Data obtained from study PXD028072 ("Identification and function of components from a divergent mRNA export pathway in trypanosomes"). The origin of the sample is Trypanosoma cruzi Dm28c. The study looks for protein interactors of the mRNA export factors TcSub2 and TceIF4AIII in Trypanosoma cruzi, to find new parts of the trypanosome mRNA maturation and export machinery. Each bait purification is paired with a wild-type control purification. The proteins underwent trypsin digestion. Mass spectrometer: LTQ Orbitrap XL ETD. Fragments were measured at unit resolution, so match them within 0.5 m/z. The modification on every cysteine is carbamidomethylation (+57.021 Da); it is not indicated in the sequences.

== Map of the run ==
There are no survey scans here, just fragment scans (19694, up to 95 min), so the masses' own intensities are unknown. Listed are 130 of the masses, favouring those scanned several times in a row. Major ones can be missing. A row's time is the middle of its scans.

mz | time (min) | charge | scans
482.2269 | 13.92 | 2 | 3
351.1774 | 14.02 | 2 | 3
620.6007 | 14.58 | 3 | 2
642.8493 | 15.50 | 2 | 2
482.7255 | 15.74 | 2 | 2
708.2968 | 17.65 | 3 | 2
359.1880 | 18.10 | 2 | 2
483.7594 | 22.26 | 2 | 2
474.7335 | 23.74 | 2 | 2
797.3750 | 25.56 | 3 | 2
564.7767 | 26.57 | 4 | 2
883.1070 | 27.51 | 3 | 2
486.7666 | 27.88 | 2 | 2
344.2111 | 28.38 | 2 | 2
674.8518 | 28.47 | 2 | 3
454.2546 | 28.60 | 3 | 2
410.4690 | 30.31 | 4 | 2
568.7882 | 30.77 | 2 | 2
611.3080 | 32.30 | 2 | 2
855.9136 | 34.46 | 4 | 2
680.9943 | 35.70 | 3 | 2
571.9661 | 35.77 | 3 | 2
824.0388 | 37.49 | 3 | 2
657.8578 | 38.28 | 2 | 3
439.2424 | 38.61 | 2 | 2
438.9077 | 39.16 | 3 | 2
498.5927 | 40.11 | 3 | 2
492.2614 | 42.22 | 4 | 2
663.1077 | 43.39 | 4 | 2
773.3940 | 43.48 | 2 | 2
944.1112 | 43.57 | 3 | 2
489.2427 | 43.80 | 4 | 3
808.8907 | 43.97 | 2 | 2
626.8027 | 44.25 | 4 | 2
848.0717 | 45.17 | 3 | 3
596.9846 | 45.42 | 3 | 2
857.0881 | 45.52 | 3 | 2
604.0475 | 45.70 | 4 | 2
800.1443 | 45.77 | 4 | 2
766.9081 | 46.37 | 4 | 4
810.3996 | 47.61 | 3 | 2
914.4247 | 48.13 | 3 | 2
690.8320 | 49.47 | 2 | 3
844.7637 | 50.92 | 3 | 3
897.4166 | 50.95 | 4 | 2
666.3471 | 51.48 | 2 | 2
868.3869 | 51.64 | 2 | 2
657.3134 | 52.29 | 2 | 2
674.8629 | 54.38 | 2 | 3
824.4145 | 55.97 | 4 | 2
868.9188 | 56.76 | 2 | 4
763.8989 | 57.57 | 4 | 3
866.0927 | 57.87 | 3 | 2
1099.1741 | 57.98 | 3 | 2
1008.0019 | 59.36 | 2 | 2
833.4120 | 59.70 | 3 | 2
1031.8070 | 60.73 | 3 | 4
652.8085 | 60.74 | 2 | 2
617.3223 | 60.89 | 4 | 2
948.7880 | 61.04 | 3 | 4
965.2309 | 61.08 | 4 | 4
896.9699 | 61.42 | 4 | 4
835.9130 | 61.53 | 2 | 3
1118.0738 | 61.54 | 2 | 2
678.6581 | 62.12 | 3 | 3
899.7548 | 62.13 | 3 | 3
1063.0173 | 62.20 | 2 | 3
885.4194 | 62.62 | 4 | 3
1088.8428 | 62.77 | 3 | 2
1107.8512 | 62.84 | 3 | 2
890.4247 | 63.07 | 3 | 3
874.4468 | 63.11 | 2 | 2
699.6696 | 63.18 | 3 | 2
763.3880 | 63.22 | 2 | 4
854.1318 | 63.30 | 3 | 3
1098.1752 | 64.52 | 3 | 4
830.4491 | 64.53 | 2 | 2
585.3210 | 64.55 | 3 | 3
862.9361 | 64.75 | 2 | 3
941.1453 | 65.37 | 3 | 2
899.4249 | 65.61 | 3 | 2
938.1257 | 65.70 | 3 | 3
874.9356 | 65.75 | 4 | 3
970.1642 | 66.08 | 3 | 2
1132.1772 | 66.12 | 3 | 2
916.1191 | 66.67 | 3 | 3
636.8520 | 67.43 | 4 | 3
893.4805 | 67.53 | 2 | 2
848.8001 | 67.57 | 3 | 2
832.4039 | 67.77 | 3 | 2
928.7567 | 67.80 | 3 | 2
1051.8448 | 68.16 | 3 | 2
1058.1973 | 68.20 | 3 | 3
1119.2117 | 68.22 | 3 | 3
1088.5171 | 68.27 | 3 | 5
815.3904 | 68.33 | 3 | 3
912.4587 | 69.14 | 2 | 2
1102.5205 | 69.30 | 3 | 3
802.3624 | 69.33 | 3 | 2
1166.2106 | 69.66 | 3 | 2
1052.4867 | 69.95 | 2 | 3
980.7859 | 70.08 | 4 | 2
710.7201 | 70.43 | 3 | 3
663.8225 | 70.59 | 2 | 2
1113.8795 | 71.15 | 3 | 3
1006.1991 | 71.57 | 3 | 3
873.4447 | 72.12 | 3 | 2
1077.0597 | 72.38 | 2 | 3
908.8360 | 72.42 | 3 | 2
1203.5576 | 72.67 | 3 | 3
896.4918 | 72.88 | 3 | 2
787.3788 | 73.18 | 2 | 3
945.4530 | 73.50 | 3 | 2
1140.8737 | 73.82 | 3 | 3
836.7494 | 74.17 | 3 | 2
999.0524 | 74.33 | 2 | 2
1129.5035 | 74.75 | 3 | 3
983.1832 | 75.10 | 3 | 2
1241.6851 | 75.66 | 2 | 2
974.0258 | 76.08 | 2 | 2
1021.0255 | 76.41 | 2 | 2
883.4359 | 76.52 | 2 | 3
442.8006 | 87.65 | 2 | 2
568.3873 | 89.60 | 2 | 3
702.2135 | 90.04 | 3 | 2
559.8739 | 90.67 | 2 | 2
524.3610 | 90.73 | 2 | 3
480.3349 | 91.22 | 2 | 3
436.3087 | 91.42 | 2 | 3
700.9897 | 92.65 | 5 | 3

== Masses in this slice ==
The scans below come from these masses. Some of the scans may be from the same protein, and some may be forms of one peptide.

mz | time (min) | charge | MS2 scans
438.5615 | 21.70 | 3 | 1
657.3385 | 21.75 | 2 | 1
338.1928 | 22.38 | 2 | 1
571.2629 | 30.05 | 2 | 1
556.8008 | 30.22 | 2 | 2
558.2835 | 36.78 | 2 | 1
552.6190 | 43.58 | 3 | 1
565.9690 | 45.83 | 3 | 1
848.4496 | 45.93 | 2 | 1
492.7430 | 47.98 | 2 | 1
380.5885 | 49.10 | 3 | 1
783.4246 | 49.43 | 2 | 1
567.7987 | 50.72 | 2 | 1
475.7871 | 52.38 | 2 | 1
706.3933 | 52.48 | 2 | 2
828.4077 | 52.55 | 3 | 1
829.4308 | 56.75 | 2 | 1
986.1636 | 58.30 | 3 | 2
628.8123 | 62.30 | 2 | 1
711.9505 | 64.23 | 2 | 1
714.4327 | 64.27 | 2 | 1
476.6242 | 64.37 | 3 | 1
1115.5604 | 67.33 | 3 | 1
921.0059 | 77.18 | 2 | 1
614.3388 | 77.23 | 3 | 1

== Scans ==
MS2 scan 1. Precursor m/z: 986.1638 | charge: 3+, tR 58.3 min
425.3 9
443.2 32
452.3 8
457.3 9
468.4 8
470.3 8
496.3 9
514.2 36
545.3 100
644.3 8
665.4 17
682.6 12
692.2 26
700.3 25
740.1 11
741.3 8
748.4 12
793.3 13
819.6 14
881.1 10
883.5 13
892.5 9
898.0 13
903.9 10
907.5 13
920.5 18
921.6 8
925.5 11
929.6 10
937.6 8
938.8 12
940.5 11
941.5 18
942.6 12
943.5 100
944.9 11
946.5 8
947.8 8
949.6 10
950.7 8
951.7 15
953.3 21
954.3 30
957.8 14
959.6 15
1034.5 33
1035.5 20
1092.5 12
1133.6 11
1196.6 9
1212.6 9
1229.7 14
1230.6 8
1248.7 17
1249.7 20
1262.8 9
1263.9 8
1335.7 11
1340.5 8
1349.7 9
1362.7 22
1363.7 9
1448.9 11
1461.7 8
Likeliest peptide: SLRPDTNGQINWLVDNVNGTDLTTANK - 90%
Source protein: Tripartite attachment complex protein 102 (C3747_83g60, A0A2V2WKC7)
Peak annotations: y10 at 1034.5 | b12^2+ at 692.2 | y13 at 1362.7 | y10 M+1 at 1035.5 | y9 at 920.5 | y12-H2O at 1229.7 | b13^2+ at 748.4 | y11 at 1133.6 | y16^2+ at 881.1 | b23^2+ at 1262.8 | y13 M+1 at 1363.7 | b11 at 1196.6 | y12-H2O M+1 at 1230.6 | y9 M+1 at 921.6 | y14 at 1461.7

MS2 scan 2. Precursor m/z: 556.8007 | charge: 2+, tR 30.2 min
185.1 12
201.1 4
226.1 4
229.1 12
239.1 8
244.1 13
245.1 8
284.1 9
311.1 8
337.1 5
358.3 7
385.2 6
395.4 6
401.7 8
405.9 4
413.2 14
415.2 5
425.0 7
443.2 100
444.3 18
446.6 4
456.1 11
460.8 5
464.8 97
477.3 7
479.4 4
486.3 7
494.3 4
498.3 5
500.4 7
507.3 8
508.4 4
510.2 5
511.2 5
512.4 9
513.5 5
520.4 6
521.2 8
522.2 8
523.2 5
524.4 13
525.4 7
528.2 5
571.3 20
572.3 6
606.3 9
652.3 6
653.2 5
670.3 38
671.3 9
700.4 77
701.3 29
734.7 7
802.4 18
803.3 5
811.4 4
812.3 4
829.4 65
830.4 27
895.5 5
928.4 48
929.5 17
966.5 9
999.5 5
Likeliest peptide: LAVEEQPQAK - 99%
Source protein: Tripartite attachment complex protein 102 (C3747_83g60, A0A2V2WKC7)
Peak annotations: y4 at 443.2 | y8^2+ at 464.8 | y6 at 700.4 | y7 at 829.4 | y8 at 928.4 | b6 at 670.3 | y6 M+1 at 701.3 | y7 M+1 at 830.4 | y5 at 571.3 | y4 M+1 at 444.3 | y8 M+1 at 929.5 | b4 at 413.2 | b2 at 185.1 | b6 M+1 at 671.3 | b9 at 966.5 | b3 at 284.1 | y5 M+1 at 572.3 | b6-H2O at 652.3 | a4 at 385.2 | y9 at 999.5 | b8 at 895.5 | y7^2+ at 415.2 | y7-H2O at 811.4 | y2-NH3 at 201.1

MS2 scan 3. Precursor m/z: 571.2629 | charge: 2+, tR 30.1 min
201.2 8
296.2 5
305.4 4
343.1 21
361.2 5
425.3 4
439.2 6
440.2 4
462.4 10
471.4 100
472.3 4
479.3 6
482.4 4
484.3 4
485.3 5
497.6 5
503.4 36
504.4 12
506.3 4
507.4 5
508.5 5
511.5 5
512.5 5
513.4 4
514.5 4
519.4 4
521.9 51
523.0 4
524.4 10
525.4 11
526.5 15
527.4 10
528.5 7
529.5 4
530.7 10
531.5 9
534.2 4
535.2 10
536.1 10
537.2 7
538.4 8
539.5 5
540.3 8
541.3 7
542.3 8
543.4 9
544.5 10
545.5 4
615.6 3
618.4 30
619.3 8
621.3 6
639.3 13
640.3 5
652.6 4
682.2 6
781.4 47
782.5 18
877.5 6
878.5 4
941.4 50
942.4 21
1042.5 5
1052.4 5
Likeliest peptide: VTCYDPTTGK - 99%
Source protein: Tripartite attachment complex protein 102 (C3747_83g60, A0A2V2WKC7)
Peak annotations: y8^2+ at 471.4 | y9^2+ at 521.9 | y8 at 941.4 | y7 at 781.4 | y5 at 503.4 | y6 at 618.4 | b3-H2O at 343.1 | y8 M+1 at 942.4 | y7 M+1 at 782.5 | b5 at 639.3 | y5 M+1 at 504.4 | y8-H2O^2+ at 462.4 | b4 at 524.4 | b2 at 201.2 | y6 M+1 at 619.3 | b5-H2O at 621.3 | y9 at 1042.5 | b3 at 361.2 | y5-H2O at 485.3 | b5 M+1 at 640.3 | b4-H2O at 506.3

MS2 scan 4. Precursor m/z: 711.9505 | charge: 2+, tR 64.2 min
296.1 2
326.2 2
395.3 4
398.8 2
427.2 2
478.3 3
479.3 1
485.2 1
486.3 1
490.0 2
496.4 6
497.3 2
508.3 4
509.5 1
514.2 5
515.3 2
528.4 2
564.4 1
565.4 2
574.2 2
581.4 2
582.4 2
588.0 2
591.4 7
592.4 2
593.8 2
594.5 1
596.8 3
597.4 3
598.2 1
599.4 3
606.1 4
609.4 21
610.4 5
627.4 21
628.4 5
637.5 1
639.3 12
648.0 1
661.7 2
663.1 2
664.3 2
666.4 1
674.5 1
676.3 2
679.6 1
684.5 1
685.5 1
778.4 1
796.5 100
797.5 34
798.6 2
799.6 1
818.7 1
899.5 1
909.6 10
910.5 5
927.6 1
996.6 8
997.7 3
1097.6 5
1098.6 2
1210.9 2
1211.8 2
Likeliest peptide: LVLTSLPPISAALK - 90%
Source protein: Tripartite attachment complex protein 102 (C3747_83g60, A0A2V2WKC7)
Peak annotations: y8 at 796.5 | y8 M+1 at 797.5 | b6-H2O at 609.4 | b6 at 627.4 | y9 at 909.6 | y10 at 996.6 | b5-H2O at 496.4 | y11 at 1097.6 | b6 M+1 at 628.4 | y9 M+1 at 910.5 | b5 at 514.2 | y12^2+ at 606.1 | a6 at 599.4 | y10 M+1 at 997.7 | b4 at 427.2 | y8^2+ at 398.8 | y11 M+1 at 1098.6 | b5 M+1 at 515.3 | b5-H2O M+1 at 497.3

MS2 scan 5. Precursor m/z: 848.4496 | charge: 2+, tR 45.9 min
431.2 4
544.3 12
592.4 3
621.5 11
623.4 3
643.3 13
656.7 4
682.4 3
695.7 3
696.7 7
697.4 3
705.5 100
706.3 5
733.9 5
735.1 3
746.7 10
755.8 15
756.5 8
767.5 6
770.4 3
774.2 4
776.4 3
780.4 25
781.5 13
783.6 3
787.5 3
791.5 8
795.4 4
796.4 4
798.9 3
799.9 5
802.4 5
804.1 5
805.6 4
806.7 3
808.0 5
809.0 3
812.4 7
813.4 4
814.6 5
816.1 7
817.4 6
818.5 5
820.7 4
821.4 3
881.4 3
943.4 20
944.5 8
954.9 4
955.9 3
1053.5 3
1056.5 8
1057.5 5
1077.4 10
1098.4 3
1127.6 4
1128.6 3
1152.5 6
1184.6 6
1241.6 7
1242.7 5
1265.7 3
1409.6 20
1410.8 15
Likeliest peptide: NATPAGGALYHVLQQR - 99%
Source protein: a variant or close relative of Tripartite attachment complex protein 102 (C3747_83g60, A0A2V2WKC7)
Peak annotations: y13^2+ at 705.5 | y6 at 780.4 | y13 at 1409.6 | y7 at 943.4 | y14^2+ at 755.8 | y13 M+1 at 1410.8 | y5 at 643.3 | y6 M+1 at 781.5 | y4 at 544.3 | y11^2+ at 621.5 | y8 at 1056.5 | y15^2+ at 791.5 | y7 M+1 at 944.5 | y11 at 1241.6 | b12 at 1152.5 | y10 at 1184.6 | y8 M+1 at 1057.5 | y11 M+1 at 1242.7 | y9 at 1127.6 | y3 at 431.2 | b13 at 1265.7 | b11 at 1053.5 | y9 M+1 at 1128.6

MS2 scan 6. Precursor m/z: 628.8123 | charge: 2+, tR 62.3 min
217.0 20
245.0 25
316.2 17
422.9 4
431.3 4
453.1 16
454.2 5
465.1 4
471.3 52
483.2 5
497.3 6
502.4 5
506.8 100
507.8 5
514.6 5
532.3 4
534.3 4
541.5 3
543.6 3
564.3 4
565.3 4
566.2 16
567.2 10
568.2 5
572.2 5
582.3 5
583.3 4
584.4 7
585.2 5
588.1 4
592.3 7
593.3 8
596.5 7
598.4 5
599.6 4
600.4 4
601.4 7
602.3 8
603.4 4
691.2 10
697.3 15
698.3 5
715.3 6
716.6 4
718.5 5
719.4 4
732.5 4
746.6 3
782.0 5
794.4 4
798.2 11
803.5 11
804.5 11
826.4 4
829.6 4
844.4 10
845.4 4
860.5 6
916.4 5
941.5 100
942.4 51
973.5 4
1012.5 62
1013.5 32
Likeliest peptide: LMAPFMLYDR - 99%
Source protein: Tripartite attachment complex protein 102 (C3747_83g60, A0A2V2WKC7)
Peak annotations: y7 at 941.5 | y8^2+ at 506.8 | y8 at 1012.5 | y7^2+ at 471.3 | y7 M+1 at 942.4 | y8 M+1 at 1013.5 | b2 at 245.0 | a2 at 217.0 | b3 at 316.2 | y3 at 453.1 | y4 at 566.2 | y5 at 697.3 | b7 at 804.5 | b6 at 691.2 | y6 at 844.4 | y5 M+1 at 698.3 | y3 M+1 at 454.2 | y6 M+1 at 845.4 | a5 at 532.3 | y6-H2O at 826.4

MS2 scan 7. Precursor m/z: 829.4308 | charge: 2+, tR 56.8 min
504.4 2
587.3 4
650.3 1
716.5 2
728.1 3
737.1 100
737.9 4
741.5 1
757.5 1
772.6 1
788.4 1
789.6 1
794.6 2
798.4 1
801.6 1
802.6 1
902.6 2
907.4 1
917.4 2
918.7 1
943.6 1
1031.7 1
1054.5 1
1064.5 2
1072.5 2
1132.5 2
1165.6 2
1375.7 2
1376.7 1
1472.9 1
Likeliest peptide: NAPPLTFENAVTLDR - 99%
Source protein: Tripartite attachment complex protein 102 (C3747_83g60, A0A2V2WKC7)
Peak annotations: y13^2+ at 737.1 | y13-H2O^2+ at 728.1 | y9 at 1064.5 | y10 at 1165.6

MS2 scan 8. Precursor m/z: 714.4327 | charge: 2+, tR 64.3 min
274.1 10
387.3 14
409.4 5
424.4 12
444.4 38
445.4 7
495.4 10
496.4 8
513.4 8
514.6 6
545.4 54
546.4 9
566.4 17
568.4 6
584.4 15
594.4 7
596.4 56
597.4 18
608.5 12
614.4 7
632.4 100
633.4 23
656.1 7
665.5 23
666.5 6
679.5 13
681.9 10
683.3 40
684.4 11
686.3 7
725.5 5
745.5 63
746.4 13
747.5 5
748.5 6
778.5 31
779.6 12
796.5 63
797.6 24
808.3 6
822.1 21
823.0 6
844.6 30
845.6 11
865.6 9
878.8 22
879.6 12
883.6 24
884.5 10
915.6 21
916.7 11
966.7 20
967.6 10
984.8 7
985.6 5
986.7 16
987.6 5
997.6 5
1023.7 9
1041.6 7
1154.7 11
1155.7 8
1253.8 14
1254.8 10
Likeliest peptide: AVASLAAVLSTGIVR - 99%
Source protein: Tripartite attachment complex protein 102 (C3747_83g60, A0A2V2WKC7)
Peak annotations: y6 at 632.4 | y7 at 745.5 | b9 at 796.5 | y5 at 545.4 | b8 at 683.3 | y4 at 444.4 | b9-H2O at 778.5 | y8 at 844.6 | b10 at 883.6 | b9 M+1 at 797.6 | b8-H2O at 665.5 | y6 M+1 at 633.4 | y9 at 915.6 | b11-H2O at 966.7 | b7-H2O at 566.4 | y10 at 986.7 | b7 at 584.4 | b14 at 1253.8 | y3 at 387.3 | y7 M+1 at 746.4 | b9-H2O M+1 at 779.6 | b5-H2O at 424.4 | y8 M+1 at 845.6 | b13 at 1154.7 | b8 M+1 at 684.4 | y9 M+1 at 916.7 | b14 M+1 at 1254.8 | b6-H2O at 495.4 | b10 M+1 at 884.5 | b11-H2O M+1 at 967.6 | y2 at 274.1 | b12-H2O at 1023.7 | b10-H2O at 865.6 | y5 M+1 at 546.4 | b13 M+1 at 1155.7 | b6 at 513.4 | y6-H2O at 614.4 | b12 at 1041.6 | b11 at 984.8 | y4 M+1 at 445.4 | y10 M+1 at 987.6 | b11 M+1 at 985.6

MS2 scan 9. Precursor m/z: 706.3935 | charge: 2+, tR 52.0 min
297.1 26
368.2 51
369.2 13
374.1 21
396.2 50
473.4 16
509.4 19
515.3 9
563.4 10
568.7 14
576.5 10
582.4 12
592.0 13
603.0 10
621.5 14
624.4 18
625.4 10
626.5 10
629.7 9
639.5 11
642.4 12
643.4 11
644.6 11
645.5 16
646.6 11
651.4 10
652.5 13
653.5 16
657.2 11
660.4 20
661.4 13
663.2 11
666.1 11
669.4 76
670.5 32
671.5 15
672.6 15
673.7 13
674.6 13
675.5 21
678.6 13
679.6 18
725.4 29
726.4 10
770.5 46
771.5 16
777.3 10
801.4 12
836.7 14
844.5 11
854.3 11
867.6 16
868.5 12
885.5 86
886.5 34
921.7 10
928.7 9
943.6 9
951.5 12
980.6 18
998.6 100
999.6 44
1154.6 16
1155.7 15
Likeliest peptide: EQGVLDTPVVNIK - 99%
Source protein: Tripartite attachment complex protein 102 (C3747_83g60, A0A2V2WKC7)
Peak annotations: y9 at 998.6 | y8 at 885.5 | y6 at 669.4 | b4-H2O at 396.2 | y7 at 770.5 | y9 M+1 at 999.6 | y8 M+1 at 886.5 | y6 M+1 at 670.5 | b7-H2O at 725.4 | b3-H2O at 297.1 | y3 at 374.1 | y9-H2O at 980.6 | y7 M+1 at 771.5 | y4 at 473.4 | y11 at 1154.6 | y11 M+1 at 1155.7 | y6-NH3 at 652.5 | b6 at 642.4 | b7-H2O M+1 at 726.4

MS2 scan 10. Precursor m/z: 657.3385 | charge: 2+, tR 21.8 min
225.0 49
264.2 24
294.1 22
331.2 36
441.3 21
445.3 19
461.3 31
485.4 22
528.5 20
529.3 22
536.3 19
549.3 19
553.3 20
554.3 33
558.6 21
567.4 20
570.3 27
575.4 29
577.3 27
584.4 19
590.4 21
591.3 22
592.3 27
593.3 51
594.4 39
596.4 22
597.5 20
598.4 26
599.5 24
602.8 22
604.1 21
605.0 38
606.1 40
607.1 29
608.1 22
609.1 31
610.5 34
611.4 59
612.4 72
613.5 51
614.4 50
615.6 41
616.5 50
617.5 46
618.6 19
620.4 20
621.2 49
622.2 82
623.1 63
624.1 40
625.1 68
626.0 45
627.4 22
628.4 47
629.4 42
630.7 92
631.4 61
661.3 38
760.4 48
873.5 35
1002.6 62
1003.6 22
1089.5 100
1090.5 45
Likeliest peptide: SHSELVAEEGKK - 99%
Source protein: a variant or close relative of Tripartite attachment complex protein 102 (C3747_83g60, A0A2V2WKC7)
Peak annotations: y10 at 1089.5 | y9 at 1002.6 | b2 at 225.0 | y7 at 760.4 | y10 M+1 at 1090.5 | y6 at 661.3 | y6^2+ at 331.2 | y8 at 873.5 | b5 at 554.3 | y4 at 461.3 | b3-H2O at 294.1 | y9 M+1 at 1003.6 | y5 at 590.4 | b4 at 441.3 | b5-H2O at 536.3 | b11^2+ at 584.4

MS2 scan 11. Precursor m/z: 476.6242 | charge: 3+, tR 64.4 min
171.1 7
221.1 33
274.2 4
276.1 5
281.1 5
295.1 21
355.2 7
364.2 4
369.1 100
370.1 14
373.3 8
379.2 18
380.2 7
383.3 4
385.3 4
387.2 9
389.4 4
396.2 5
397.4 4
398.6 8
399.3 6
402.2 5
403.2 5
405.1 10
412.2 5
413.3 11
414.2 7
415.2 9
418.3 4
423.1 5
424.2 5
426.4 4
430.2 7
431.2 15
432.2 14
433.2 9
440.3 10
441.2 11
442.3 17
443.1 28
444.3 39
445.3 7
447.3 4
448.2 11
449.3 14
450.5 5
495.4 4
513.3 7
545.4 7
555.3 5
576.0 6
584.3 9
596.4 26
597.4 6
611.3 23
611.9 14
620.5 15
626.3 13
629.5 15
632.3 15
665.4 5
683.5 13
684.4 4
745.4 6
The same neutral mass as scan 8, in a different charge state and at about the same time. Shared peaks include that scan's b7, b8, y2, y3, y4, y5, y6 and y7.
Likeliest peptide: AVASLAAVLSTGIVR - 99%
Source protein: Tripartite attachment complex protein 102 (C3747_83g60, A0A2V2WKC7)
Peak annotations: y4 at 444.3 | b5 at 442.3 | y13-H2O^2+ at 620.5 | y6 at 632.3 | y13^2+ at 629.5 | y9-H2O^2+ at 449.3 | b8 at 683.5 | y3 at 387.2 | b7 at 584.3 | y7^2+ at 373.3 | b6 at 513.3 | b2 at 171.1 | y5 at 545.4 | y4 M+1 at 445.3 | y7 at 745.4 | b8-H2O at 665.4 | b5-H2O at 424.2 | y2 at 274.2 | b8 M+1 at 684.4

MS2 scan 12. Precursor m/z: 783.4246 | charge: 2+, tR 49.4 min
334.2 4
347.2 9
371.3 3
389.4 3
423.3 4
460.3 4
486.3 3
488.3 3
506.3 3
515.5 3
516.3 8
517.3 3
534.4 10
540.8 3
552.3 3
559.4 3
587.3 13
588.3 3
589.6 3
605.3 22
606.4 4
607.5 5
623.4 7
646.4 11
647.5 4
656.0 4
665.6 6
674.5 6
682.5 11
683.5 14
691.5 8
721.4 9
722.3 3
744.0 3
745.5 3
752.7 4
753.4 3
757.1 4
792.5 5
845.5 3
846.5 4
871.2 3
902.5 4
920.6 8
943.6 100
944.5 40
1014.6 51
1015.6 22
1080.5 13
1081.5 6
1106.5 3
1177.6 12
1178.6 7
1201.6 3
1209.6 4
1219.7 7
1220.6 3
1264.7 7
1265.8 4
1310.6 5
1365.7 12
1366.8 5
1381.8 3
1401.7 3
Likeliest peptide: TVTSYAPTVSAVELK - 99%
Source protein: Tripartite attachment complex protein 102 (C3747_83g60, A0A2V2WKC7)
Peak annotations: y9 at 943.6 | y10 at 1014.6 | y9 M+1 at 944.5 | y10 M+1 at 1015.6 | b6-H2O at 605.3 | y13^2+ at 683.5 | y11 or b12 at 1177.6 | y13 at 1365.7 | y6 at 646.4 | b5-H2O at 534.4 | b9 at 920.6 | b6 at 623.4 | y12 at 1264.7 | y13 M+1 at 1366.8 | y8 at 846.5 | b9-H2O at 902.5 | y12 M+1 at 1265.8 | y6 M+1 at 647.5 | b6-H2O M+1 at 606.4 | y5 at 559.4 | y4 at 488.3 | y7 at 745.5 | b5 at 552.3 | b14-H2O at 1401.7

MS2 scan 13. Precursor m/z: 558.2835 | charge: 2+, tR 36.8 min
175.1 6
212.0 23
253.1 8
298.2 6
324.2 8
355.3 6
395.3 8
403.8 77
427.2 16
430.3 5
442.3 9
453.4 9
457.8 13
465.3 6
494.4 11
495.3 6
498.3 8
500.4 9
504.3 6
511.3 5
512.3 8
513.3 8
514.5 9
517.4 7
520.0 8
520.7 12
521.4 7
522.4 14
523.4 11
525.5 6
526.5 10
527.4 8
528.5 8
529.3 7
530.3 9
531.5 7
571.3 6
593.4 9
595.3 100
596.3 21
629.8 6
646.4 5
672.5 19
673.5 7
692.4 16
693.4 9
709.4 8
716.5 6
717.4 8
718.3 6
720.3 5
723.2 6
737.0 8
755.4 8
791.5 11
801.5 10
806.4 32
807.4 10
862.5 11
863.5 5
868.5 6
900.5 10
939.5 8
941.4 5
Likeliest peptide: (pyro)-QVVPNPAHDR - 99%
Source protein: Tripartite attachment complex protein 102 (C3747_83g60, A0A2V2WKC7)
Peak annotations: y5 at 595.3 | y7^2+ at 403.8 | y7 at 806.4 | y5 M+1 at 596.3 | b7-NH3 at 672.5 | y6-NH3 at 692.4 | y3 at 427.2 | y7 M+1 at 807.4 | y8^2+ at 453.4 | y6-NH3 M+1 at 693.4 | y6 at 709.4 | y4 at 498.3 | b5 at 521.4 | b7-NH3 M+1 at 673.5 | y1 at 175.1 | y5^2+ at 298.2 | y6^2+ at 355.3 | b5-NH3 at 504.3 | b9 at 941.4

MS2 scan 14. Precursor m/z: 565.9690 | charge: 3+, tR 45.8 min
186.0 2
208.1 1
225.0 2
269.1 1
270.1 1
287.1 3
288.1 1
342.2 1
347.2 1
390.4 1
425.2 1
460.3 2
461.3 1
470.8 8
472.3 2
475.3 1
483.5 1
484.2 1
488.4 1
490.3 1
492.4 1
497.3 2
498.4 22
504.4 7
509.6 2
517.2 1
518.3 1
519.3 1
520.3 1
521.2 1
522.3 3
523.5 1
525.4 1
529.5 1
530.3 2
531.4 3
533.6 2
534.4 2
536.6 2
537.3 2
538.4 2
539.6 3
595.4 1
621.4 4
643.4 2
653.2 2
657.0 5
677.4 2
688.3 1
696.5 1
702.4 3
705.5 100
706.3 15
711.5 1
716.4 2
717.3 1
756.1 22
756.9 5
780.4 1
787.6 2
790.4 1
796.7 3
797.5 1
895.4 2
Same neutral mass as scan 5, in a different charge state and at about the same time. The peaks in common include that scan's y11^2+, y13^2+ and y14^2+.
Likeliest peptide: NATPAGGALYHVLQQR - 90%
Source protein: a variant or close relative of Tripartite attachment complex protein 102 (C3747_83g60, A0A2V2WKC7)
Peak annotations: y13^2+ at 705.5 | y14^2+ at 756.1 | y14-H2O^3+ at 498.4 | y13^3+ at 470.8 | y14^3+ at 504.4 | y12^2+ at 657.0 | y11^2+ at 621.4 | b3 at 287.1 | y7^2+ at 472.3

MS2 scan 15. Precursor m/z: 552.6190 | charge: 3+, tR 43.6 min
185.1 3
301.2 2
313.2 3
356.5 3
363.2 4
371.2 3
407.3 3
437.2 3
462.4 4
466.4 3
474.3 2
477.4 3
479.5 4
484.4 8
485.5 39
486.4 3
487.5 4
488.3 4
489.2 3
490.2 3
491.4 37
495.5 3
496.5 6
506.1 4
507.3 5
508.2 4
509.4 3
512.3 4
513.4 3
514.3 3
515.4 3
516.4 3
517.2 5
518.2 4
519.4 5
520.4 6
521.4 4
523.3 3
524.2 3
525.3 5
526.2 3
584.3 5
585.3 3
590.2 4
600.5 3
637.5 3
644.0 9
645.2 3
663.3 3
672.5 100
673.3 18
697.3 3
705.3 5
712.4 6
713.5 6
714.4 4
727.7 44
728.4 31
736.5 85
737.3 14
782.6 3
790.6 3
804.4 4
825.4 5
Likeliest peptide: ALQGSDCVISLHVEK - 99%
Source protein: a variant or close relative of Tripartite attachment complex protein 102 (C3747_83g60, A0A2V2WKC7)
Peak annotations: y12^2+ at 672.5 | y13^2+ at 736.5 | y13^3+ at 491.4 | y11^2+ at 644.0 | y6 at 712.4 | y7 at 825.4 | y4 at 512.3 | b2 at 185.1

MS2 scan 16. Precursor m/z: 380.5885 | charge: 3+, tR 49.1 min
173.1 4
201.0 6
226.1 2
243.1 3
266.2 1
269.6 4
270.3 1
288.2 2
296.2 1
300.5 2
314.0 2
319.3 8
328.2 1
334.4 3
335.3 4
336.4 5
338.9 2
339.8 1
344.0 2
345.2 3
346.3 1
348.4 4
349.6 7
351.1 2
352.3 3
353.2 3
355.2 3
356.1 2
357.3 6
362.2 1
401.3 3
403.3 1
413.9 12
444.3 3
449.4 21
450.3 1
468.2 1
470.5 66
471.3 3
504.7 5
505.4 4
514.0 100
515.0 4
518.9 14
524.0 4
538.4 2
Likeliest peptide: ISLLLRPLSK - 99%
Source protein: Tripartite attachment complex protein 102 (C3747_83g60, A0A2V2WKC7)
Peak annotations: y9^2+ at 514.0 | y8^2+ at 470.5 | y7^2+ at 413.9 | y6^2+ at 357.3 | y4 at 444.3

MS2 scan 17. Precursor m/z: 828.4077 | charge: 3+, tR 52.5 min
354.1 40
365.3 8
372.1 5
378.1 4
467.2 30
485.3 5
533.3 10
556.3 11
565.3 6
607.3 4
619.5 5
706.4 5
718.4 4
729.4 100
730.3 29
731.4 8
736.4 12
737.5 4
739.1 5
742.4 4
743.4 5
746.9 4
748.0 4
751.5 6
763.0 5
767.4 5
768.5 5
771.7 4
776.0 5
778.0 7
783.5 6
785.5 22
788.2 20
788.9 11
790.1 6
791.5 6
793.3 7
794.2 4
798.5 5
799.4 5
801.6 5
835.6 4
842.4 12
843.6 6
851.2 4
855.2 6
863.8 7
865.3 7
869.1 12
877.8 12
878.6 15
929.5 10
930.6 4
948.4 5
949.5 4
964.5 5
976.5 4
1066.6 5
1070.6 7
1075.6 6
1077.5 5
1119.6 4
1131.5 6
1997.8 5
Likeliest peptide: VHTEGVIVLEDCSDSLPVSEAAR - 99%
Source protein: Tripartite attachment complex protein 102 (C3747_83g60, A0A2V2WKC7)
Peak annotations: y7 at 729.4 | b4 at 467.2 | y7 M+1 at 730.3 | b16^2+ at 877.8 | b7 at 736.4 | b16-H2O^2+ at 869.1 | y8 at 842.4 | y5 at 533.3 | y9 at 929.5 | y7^2+ at 365.3 | b14^2+ at 778.0 | y8 M+1 at 843.6 | y11 at 1131.5 | b9 at 948.4 | b10 at 1077.5 | b8 at 835.6 | b7 M+1 at 737.5 | b7-H2O at 718.4 | b21^2+ at 1119.6

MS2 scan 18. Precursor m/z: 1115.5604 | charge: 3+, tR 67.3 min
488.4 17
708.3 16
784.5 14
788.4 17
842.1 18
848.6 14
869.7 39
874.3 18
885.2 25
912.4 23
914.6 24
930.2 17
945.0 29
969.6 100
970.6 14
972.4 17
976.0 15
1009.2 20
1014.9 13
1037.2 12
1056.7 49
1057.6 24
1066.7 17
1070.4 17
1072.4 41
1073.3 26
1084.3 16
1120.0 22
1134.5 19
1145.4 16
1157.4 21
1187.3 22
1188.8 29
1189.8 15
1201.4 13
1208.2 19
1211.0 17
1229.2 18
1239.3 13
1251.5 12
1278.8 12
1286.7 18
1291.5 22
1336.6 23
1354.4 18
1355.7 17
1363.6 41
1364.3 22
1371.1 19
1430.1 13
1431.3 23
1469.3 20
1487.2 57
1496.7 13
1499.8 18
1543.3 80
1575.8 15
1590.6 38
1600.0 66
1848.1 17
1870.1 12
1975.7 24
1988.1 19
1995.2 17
Likeliest peptide: VTTMGEPQEVAFDAIQQGGEEASGQQAVLILK - 90%
Source protein: a variant or close relative of Tripartite attachment complex protein 102 (C3747_83g60, A0A2V2WKC7)
Peak annotations: y9 at 969.6 | b30^2+ at 1543.3 | b31^2+ at 1600.0 | y10 at 1056.7 | b10 at 1072.4 | y26^2+ at 1363.6 | y17-H2O^2+ at 869.7 | b31-H2O^2+ at 1590.6 | b23^2+ at 1188.8 | b10 M+1 at 1073.3 | b17-H2O^2+ at 914.6 | y10 M+1 at 1057.6 | y8 at 912.4 | b24-H2O^2+ at 1208.2 | y15 at 1499.8 | b22^2+ at 1145.4 | y7 at 784.5 | b28^2+ at 1430.1 | y24^2+ at 1251.5

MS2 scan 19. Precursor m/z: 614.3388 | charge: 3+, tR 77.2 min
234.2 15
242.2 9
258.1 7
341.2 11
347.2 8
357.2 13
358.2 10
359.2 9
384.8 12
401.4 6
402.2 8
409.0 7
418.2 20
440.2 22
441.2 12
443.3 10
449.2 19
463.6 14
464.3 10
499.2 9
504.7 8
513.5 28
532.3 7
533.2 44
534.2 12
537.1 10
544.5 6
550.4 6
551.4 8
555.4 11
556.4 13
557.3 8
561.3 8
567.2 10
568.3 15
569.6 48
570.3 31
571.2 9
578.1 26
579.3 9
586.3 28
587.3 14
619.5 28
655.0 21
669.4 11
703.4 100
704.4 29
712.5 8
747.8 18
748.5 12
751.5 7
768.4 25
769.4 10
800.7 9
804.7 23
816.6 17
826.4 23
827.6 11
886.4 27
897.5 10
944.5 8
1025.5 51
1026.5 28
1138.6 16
Likeliest peptide: LQVVDNVEQLVADAISK - 99%
Source protein: Tripartite attachment complex protein 102 (C3747_83g60, A0A2V2WKC7)
Peak annotations: y7 at 703.4 | b9 at 1025.5 | b10^2+ at 569.6 | y5 at 533.2 | y7 M+1 at 704.4 | b11^2+ at 619.5 | b9 M+1 at 1026.5 | b9^2+ at 513.5 | b7 at 768.4 | b15^2+ at 804.7 | b4 or b8-H2O^2+ at 440.2 | b12^2+ at 655.0 | y4 at 418.2 | b8^2+ at 449.2 | y8 at 816.6 | b10 at 1138.6 | y2 at 234.2 | y5 M+1 at 534.2 | b6 at 669.4 | b5 at 555.4 | b3 at 341.2 | b8 at 897.5 | b7 M+1 at 769.4 | y15^2+ at 800.7 | b2 at 242.2 | y9 at 944.5 | b13^2+ at 712.5 | y3 at 347.2 | y8^2+ at 409.0 | y4-NH3 at 401.4

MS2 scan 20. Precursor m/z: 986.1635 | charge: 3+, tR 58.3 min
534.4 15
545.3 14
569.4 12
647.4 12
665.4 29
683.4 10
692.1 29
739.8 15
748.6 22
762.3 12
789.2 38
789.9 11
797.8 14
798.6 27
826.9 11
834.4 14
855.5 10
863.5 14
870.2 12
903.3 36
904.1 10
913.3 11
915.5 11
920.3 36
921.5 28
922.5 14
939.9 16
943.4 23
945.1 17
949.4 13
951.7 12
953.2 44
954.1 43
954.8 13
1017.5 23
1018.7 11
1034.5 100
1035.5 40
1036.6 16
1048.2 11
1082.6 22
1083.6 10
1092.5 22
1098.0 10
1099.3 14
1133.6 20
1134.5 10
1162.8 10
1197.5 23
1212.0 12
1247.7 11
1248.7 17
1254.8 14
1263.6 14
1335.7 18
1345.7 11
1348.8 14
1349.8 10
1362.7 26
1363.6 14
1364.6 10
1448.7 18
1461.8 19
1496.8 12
Same precursor as scan 1 and at about the same time. Shared peaks include scan 1's b12^2+, b13^2+, y9, y10, y11, y13 and y14.
Likeliest peptide: SLRPDTNGQINWLVDNVNGTDLTTANK - 99%
Source protein: Tripartite attachment complex protein 102 (C3747_83g60, A0A2V2WKC7)
Peak annotations: y10 at 1034.5 | b17-H2O^2+ at 953.2 | y10 M+1 at 1035.5 | b14-H2O^2+ at 789.2 | y9 at 920.3 | b12^2+ at 692.1 | y13 at 1362.7 | y10-NH3 at 1017.5 | b13^2+ at 748.6 | b10 at 1082.6 | y11 at 1133.6 | y14 at 1461.8 | y5 at 534.4 | b14^2+ at 797.8 | y8 at 863.5 | b25^2+ at 1348.8 | y13 M+1 at 1363.6 | y7 at 762.3 | y6 at 647.4 | b22^2+ at 1212.0 | b5 at 569.4 | y12 at 1247.7 | y13-NH3 at 1345.7 | b15^2+ at 855.5 | b20^2+ at 1098.0 | y11 M+1 at 1134.5 | b10 M+1 at 1083.6

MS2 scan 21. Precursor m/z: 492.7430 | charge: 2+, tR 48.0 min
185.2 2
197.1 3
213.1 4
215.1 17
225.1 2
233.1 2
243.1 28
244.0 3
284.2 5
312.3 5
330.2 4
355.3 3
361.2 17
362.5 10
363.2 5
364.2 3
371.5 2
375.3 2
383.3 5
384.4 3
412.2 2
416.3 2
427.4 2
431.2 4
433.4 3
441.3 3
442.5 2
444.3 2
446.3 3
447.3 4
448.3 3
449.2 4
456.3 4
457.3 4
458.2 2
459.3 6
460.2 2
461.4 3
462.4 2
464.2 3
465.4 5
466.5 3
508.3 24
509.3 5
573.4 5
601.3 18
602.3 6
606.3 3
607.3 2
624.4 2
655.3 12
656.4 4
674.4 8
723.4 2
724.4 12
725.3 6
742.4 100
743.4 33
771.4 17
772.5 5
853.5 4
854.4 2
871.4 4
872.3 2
Likeliest peptide: LESFFGER - 99%
Source protein: Tripartite attachment complex protein 102 (C3747_83g60, A0A2V2WKC7)
Peak annotations: y6 at 742.4 | y6 M+1 at 743.4 | b2 at 243.1 | y4 at 508.3 | a2 at 215.1 | y3 at 361.2 | y6-H2O at 724.4 | y5 at 655.3 | b4-H2O at 459.3 | y4 M+1 at 509.3 | b3-H2O at 312.3 | y7-H2O at 853.5 | y5 M+1 at 656.4 | a4 at 449.2 | b3 at 330.2 | y7 at 871.4 | b5-H2O at 606.3 | b5 at 624.4 | b4-H2O M+1 at 460.2 | y7 M+1 at 872.3 | b2-H2O at 225.1

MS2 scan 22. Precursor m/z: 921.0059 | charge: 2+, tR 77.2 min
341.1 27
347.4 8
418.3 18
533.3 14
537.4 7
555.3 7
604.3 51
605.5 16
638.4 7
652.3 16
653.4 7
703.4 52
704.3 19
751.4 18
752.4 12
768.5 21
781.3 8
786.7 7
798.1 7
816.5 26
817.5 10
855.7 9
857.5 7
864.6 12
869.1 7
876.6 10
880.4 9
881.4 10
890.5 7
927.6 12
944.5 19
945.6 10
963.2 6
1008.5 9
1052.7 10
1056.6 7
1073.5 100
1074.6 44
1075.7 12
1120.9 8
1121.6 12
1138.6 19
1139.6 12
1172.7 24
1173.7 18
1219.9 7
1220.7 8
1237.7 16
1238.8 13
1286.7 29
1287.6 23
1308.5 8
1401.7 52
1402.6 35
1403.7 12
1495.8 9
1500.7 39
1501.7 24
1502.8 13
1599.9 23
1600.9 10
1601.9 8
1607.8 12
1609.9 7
The same neutral mass as scan 19, at another charge and at about the same time. Shared peaks include scan 19's b7, b10, y3, y4, y5, y7, y8 and y9.
Likeliest peptide: LQVVDNVEQLVADAISK - 99%
Source protein: Tripartite attachment complex protein 102 (C3747_83g60, A0A2V2WKC7)
Peak annotations: y10 at 1073.5 | y7 at 703.4 | y13 at 1401.7 | y6 at 604.3 | y10 M+1 at 1074.6 | y14 at 1500.7 | y13 M+1 at 1402.6 | y12 at 1286.7 | b3 at 341.1 | y8 at 816.5 | y11 at 1172.7 | y14 M+1 at 1501.7 | y12 M+1 at 1287.6 | y15 at 1599.9 | b7 at 768.5 | b10 at 1138.6 | y7 M+1 at 704.3 | y9 at 944.5 | b7-NH3 at 751.4 | y4 at 418.3 | y11 M+1 at 1173.7 | y6 M+1 at 605.5 | b11 at 1237.7 | b6-NH3 at 652.3 | y5 at 533.3 | b11 M+1 at 1238.8 | y16^2+ at 864.6 | b15 at 1607.8 | y9-NH3 at 927.6 | b10 M+1 at 1139.6 | b7-NH3 M+1 at 752.4 | b10-NH3 at 1121.6 | y8 M+1 at 817.5 | y9 M+1 at 945.6 | y15 M+1 at 1600.9 | b8-NH3 at 880.4 | b9-NH3 at 1008.5 | y3 at 347.4 | b11-NH3 at 1220.7 | b5 at 555.3 | y10-NH3 at 1056.6 | b6-NH3 M+1 at 653.4

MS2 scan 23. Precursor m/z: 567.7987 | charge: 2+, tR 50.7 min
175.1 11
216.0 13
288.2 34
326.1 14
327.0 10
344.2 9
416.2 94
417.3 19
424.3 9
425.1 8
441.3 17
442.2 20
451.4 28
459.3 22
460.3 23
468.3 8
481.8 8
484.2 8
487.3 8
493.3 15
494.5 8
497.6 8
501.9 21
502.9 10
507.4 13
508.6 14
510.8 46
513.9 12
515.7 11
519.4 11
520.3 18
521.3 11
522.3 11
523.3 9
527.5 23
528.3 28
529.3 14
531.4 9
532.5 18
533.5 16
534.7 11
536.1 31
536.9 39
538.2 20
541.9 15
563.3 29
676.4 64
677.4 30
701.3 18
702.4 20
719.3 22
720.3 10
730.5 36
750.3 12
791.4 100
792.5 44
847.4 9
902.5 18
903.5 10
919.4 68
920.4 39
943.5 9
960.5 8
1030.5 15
Likeliest peptide: NTQDLFQLR - 50%; alternatively NTQDLFQIR - 50%
Source protein: Tripartite attachment complex protein 102 (C3747_83g60, A0A2V2WKC7)
Peak annotations (first sequence): y6 at 791.4 | y3 at 416.2 | y7 at 919.4 | y5 at 676.4 | y8^2+ at 510.8 | y6 M+1 at 792.5 | y7 M+1 at 920.4 | y2 at 288.2 | y5 M+1 at 677.4 | y4 at 563.3 | y7^2+ at 460.3 | b6 at 719.3 | b4 at 459.3 | b4-NH3 at 442.2 | y3 M+1 at 417.3 | b6-H2O at 701.3 | b3-H2O at 326.1 | b2 at 216.0 | y1 at 175.1 | b6 M+1 at 720.3 | b7 at 847.4 | b8-NH3 at 943.5 | b3 at 344.2 | b8 at 960.5

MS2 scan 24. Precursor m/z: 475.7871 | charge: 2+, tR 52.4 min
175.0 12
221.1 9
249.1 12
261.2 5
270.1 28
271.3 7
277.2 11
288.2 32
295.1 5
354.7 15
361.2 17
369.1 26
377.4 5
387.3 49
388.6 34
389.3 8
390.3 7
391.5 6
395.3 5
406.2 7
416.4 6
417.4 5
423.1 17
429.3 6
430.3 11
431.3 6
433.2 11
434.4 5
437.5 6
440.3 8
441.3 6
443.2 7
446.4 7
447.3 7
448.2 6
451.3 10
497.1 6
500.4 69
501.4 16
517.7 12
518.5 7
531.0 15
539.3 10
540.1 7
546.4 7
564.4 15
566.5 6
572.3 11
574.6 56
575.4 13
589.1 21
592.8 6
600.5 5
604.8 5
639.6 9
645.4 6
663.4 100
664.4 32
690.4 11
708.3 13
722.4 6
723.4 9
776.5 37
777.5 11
Likeliest peptide: SSLYLVLR - 99%
Source protein: Tripartite attachment complex protein 102 (C3747_83g60, A0A2V2WKC7)
Peak annotations: y5 at 663.4 | y4 at 500.4 | y3 at 387.3 | y6 at 776.5 | y5 M+1 at 664.4 | b3 or y2 at 288.2 | b3-H2O at 270.1 | y4 M+1 at 501.4 | b5 at 564.4 | b2 or y1 at 175.0 | b4-H2O at 433.2 | y6 M+1 at 777.5 | b4 at 451.3 | b5-H2O at 546.4

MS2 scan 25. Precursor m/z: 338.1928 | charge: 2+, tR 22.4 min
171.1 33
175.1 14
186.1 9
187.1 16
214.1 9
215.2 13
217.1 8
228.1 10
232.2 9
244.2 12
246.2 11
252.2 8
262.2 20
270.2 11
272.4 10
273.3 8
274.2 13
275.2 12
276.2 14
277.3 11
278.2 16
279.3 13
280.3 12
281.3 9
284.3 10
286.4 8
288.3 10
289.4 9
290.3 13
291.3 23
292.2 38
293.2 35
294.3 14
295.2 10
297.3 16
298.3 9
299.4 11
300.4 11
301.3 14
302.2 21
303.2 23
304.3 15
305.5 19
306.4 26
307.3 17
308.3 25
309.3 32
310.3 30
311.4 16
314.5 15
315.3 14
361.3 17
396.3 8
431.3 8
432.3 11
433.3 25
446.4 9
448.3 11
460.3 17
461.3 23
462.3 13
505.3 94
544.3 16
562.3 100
Likeliest peptide: LGGSVSR - 95%
Source protein: Tripartite attachment complex protein 102 (C3747_83g60, A0A2V2WKC7)
Peak annotations: y6 at 562.3 | y5 at 505.3 | b2 at 171.1 | y2 at 262.2 | y3 at 361.3 | y1 at 175.1 | y4 at 448.3 | b3 at 228.1 | b5-H2O at 396.3

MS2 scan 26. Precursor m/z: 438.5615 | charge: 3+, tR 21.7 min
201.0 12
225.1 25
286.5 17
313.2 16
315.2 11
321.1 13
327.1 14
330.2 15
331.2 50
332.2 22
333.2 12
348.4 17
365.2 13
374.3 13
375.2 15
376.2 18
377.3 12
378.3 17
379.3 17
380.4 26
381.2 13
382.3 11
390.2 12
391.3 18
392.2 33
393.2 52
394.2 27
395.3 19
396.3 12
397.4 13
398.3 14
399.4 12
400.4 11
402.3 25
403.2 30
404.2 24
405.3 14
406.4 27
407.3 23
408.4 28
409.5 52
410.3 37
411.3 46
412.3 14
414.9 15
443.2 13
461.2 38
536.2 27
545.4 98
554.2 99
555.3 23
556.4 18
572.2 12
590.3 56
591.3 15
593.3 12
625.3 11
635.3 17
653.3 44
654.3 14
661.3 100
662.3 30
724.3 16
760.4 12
Same neutral mass as scan 10, at another charge and at about the same time. The peaks in common include scan 10's b2, b5, y4, y5, y6, y6^2+ and y7.
Likeliest peptide: SHSELVAEEGKK - 99%
Source protein: a variant or close relative of Tripartite attachment complex protein 102 (C3747_83g60, A0A2V2WKC7)
Peak annotations: y6 at 661.3 | b5 at 554.2 | y10^2+ at 545.4 | y5 at 590.3 | y11^3+ at 409.5 | y6^2+ at 331.2 | b6 at 653.3 | y4 at 461.2 | y6 M+1 at 662.3 | b2 at 225.1 | b5 M+1 at 555.3 | y3 at 332.2 | b7 at 724.3 | y5 M+1 at 591.3 | b6 M+1 at 654.3 | b6^2+ at 327.1 | y4-H2O at 443.2 | y7 at 760.4 | y5-H2O at 572.2 | y3-NH3 at 315.2

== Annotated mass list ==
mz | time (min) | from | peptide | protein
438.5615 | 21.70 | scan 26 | SHSELVAEEGKK | a variant or close relative of Tripartite attachment complex protein 102 (A0A2V2WKC7)
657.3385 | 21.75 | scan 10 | SHSELVAEEGKK | a variant or close relative of Tripartite attachment complex protein 102 (A0A2V2WKC7)
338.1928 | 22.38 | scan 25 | LGGSVSR | Tripartite attachment complex protein 102 (A0A2V2WKC7)
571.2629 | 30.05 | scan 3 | VTCYDPTTGK | Tripartite attachment complex protein 102 (A0A2V2WKC7)
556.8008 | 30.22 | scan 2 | LAVEEQPQAK | Tripartite attachment complex protein 102 (A0A2V2WKC7)
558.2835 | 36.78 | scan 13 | (pyro)-QVVPNPAHDR | Tripartite attachment complex protein 102 (A0A2V2WKC7)
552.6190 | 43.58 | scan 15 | ALQGSDCVISLHVEK | a variant or close relative of Tripartite attachment complex protein 102 (A0A2V2WKC7)
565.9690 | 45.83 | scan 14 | NATPAGGALYHVLQQR | a variant or close relative of Tripartite attachment complex protein 102 (A0A2V2WKC7)
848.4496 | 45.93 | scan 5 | NATPAGGALYHVLQQR | a variant or close relative of Tripartite attachment complex protein 102 (A0A2V2WKC7)
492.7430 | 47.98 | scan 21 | LESFFGER | Tripartite attachment complex protein 102 (A0A2V2WKC7)
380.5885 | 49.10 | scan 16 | ISLLLRPLSK | Tripartite attachment complex protein 102 (A0A2V2WKC7)
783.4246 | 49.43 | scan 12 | TVTSYAPTVSAVELK | Tripartite attachment complex protein 102 (A0A2V2WKC7)
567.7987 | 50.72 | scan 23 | NTQDLFQLR (I or L uncertain) | Tripartite attachment complex protein 102 (A0A2V2WKC7)
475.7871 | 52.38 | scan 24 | SSLYLVLR | Tripartite attachment complex protein 102 (A0A2V2WKC7)
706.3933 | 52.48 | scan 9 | EQGVLDTPVVNIK | Tripartite attachment complex protein 102 (A0A2V2WKC7)
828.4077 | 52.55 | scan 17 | VHTEGVIVLEDCSDSLPVSEAAR | Tripartite attachment complex protein 102 (A0A2V2WKC7)
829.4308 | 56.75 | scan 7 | NAPPLTFENAVTLDR | Tripartite attachment complex protein 102 (A0A2V2WKC7)
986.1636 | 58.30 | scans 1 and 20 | SLRPDTNGQINWLVDNVNGTDLTTANK | Tripartite attachment complex protein 102 (A0A2V2WKC7)
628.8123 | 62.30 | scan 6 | LMAPFMLYDR | Tripartite attachment complex protein 102 (A0A2V2WKC7)
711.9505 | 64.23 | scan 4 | LVLTSLPPISAALK | Tripartite attachment complex protein 102 (A0A2V2WKC7)
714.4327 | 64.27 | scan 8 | AVASLAAVLSTGIVR | Tripartite attachment complex protein 102 (A0A2V2WKC7)
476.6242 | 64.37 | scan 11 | AVASLAAVLSTGIVR | Tripartite attachment complex protein 102 (A0A2V2WKC7)
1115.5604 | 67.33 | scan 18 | VTTMGEPQEVAFDAIQQGGEEASGQQAVLILK | a variant or close relative of Tripartite attachment complex protein 102 (A0A2V2WKC7)
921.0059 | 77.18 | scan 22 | LQVVDNVEQLVADAISK | Tripartite attachment complex protein 102 (A0A2V2WKC7)
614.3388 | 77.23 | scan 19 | LQVVDNVEQLVADAISK | Tripartite attachment complex protein 102 (A0A2V2WKC7)

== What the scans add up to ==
- Scans 1, 2, 3, 4, 5, 6, 7, 8, 9, 10, 11, 12, 13, 14, 15, 16, 17, 18, 19, 20, 21, 22, 23, 24, 25 and 26: 21 peptides of Tripartite attachment complex protein 102 (C3747_83g60, A0A2V2WKC7) or of its close relatives.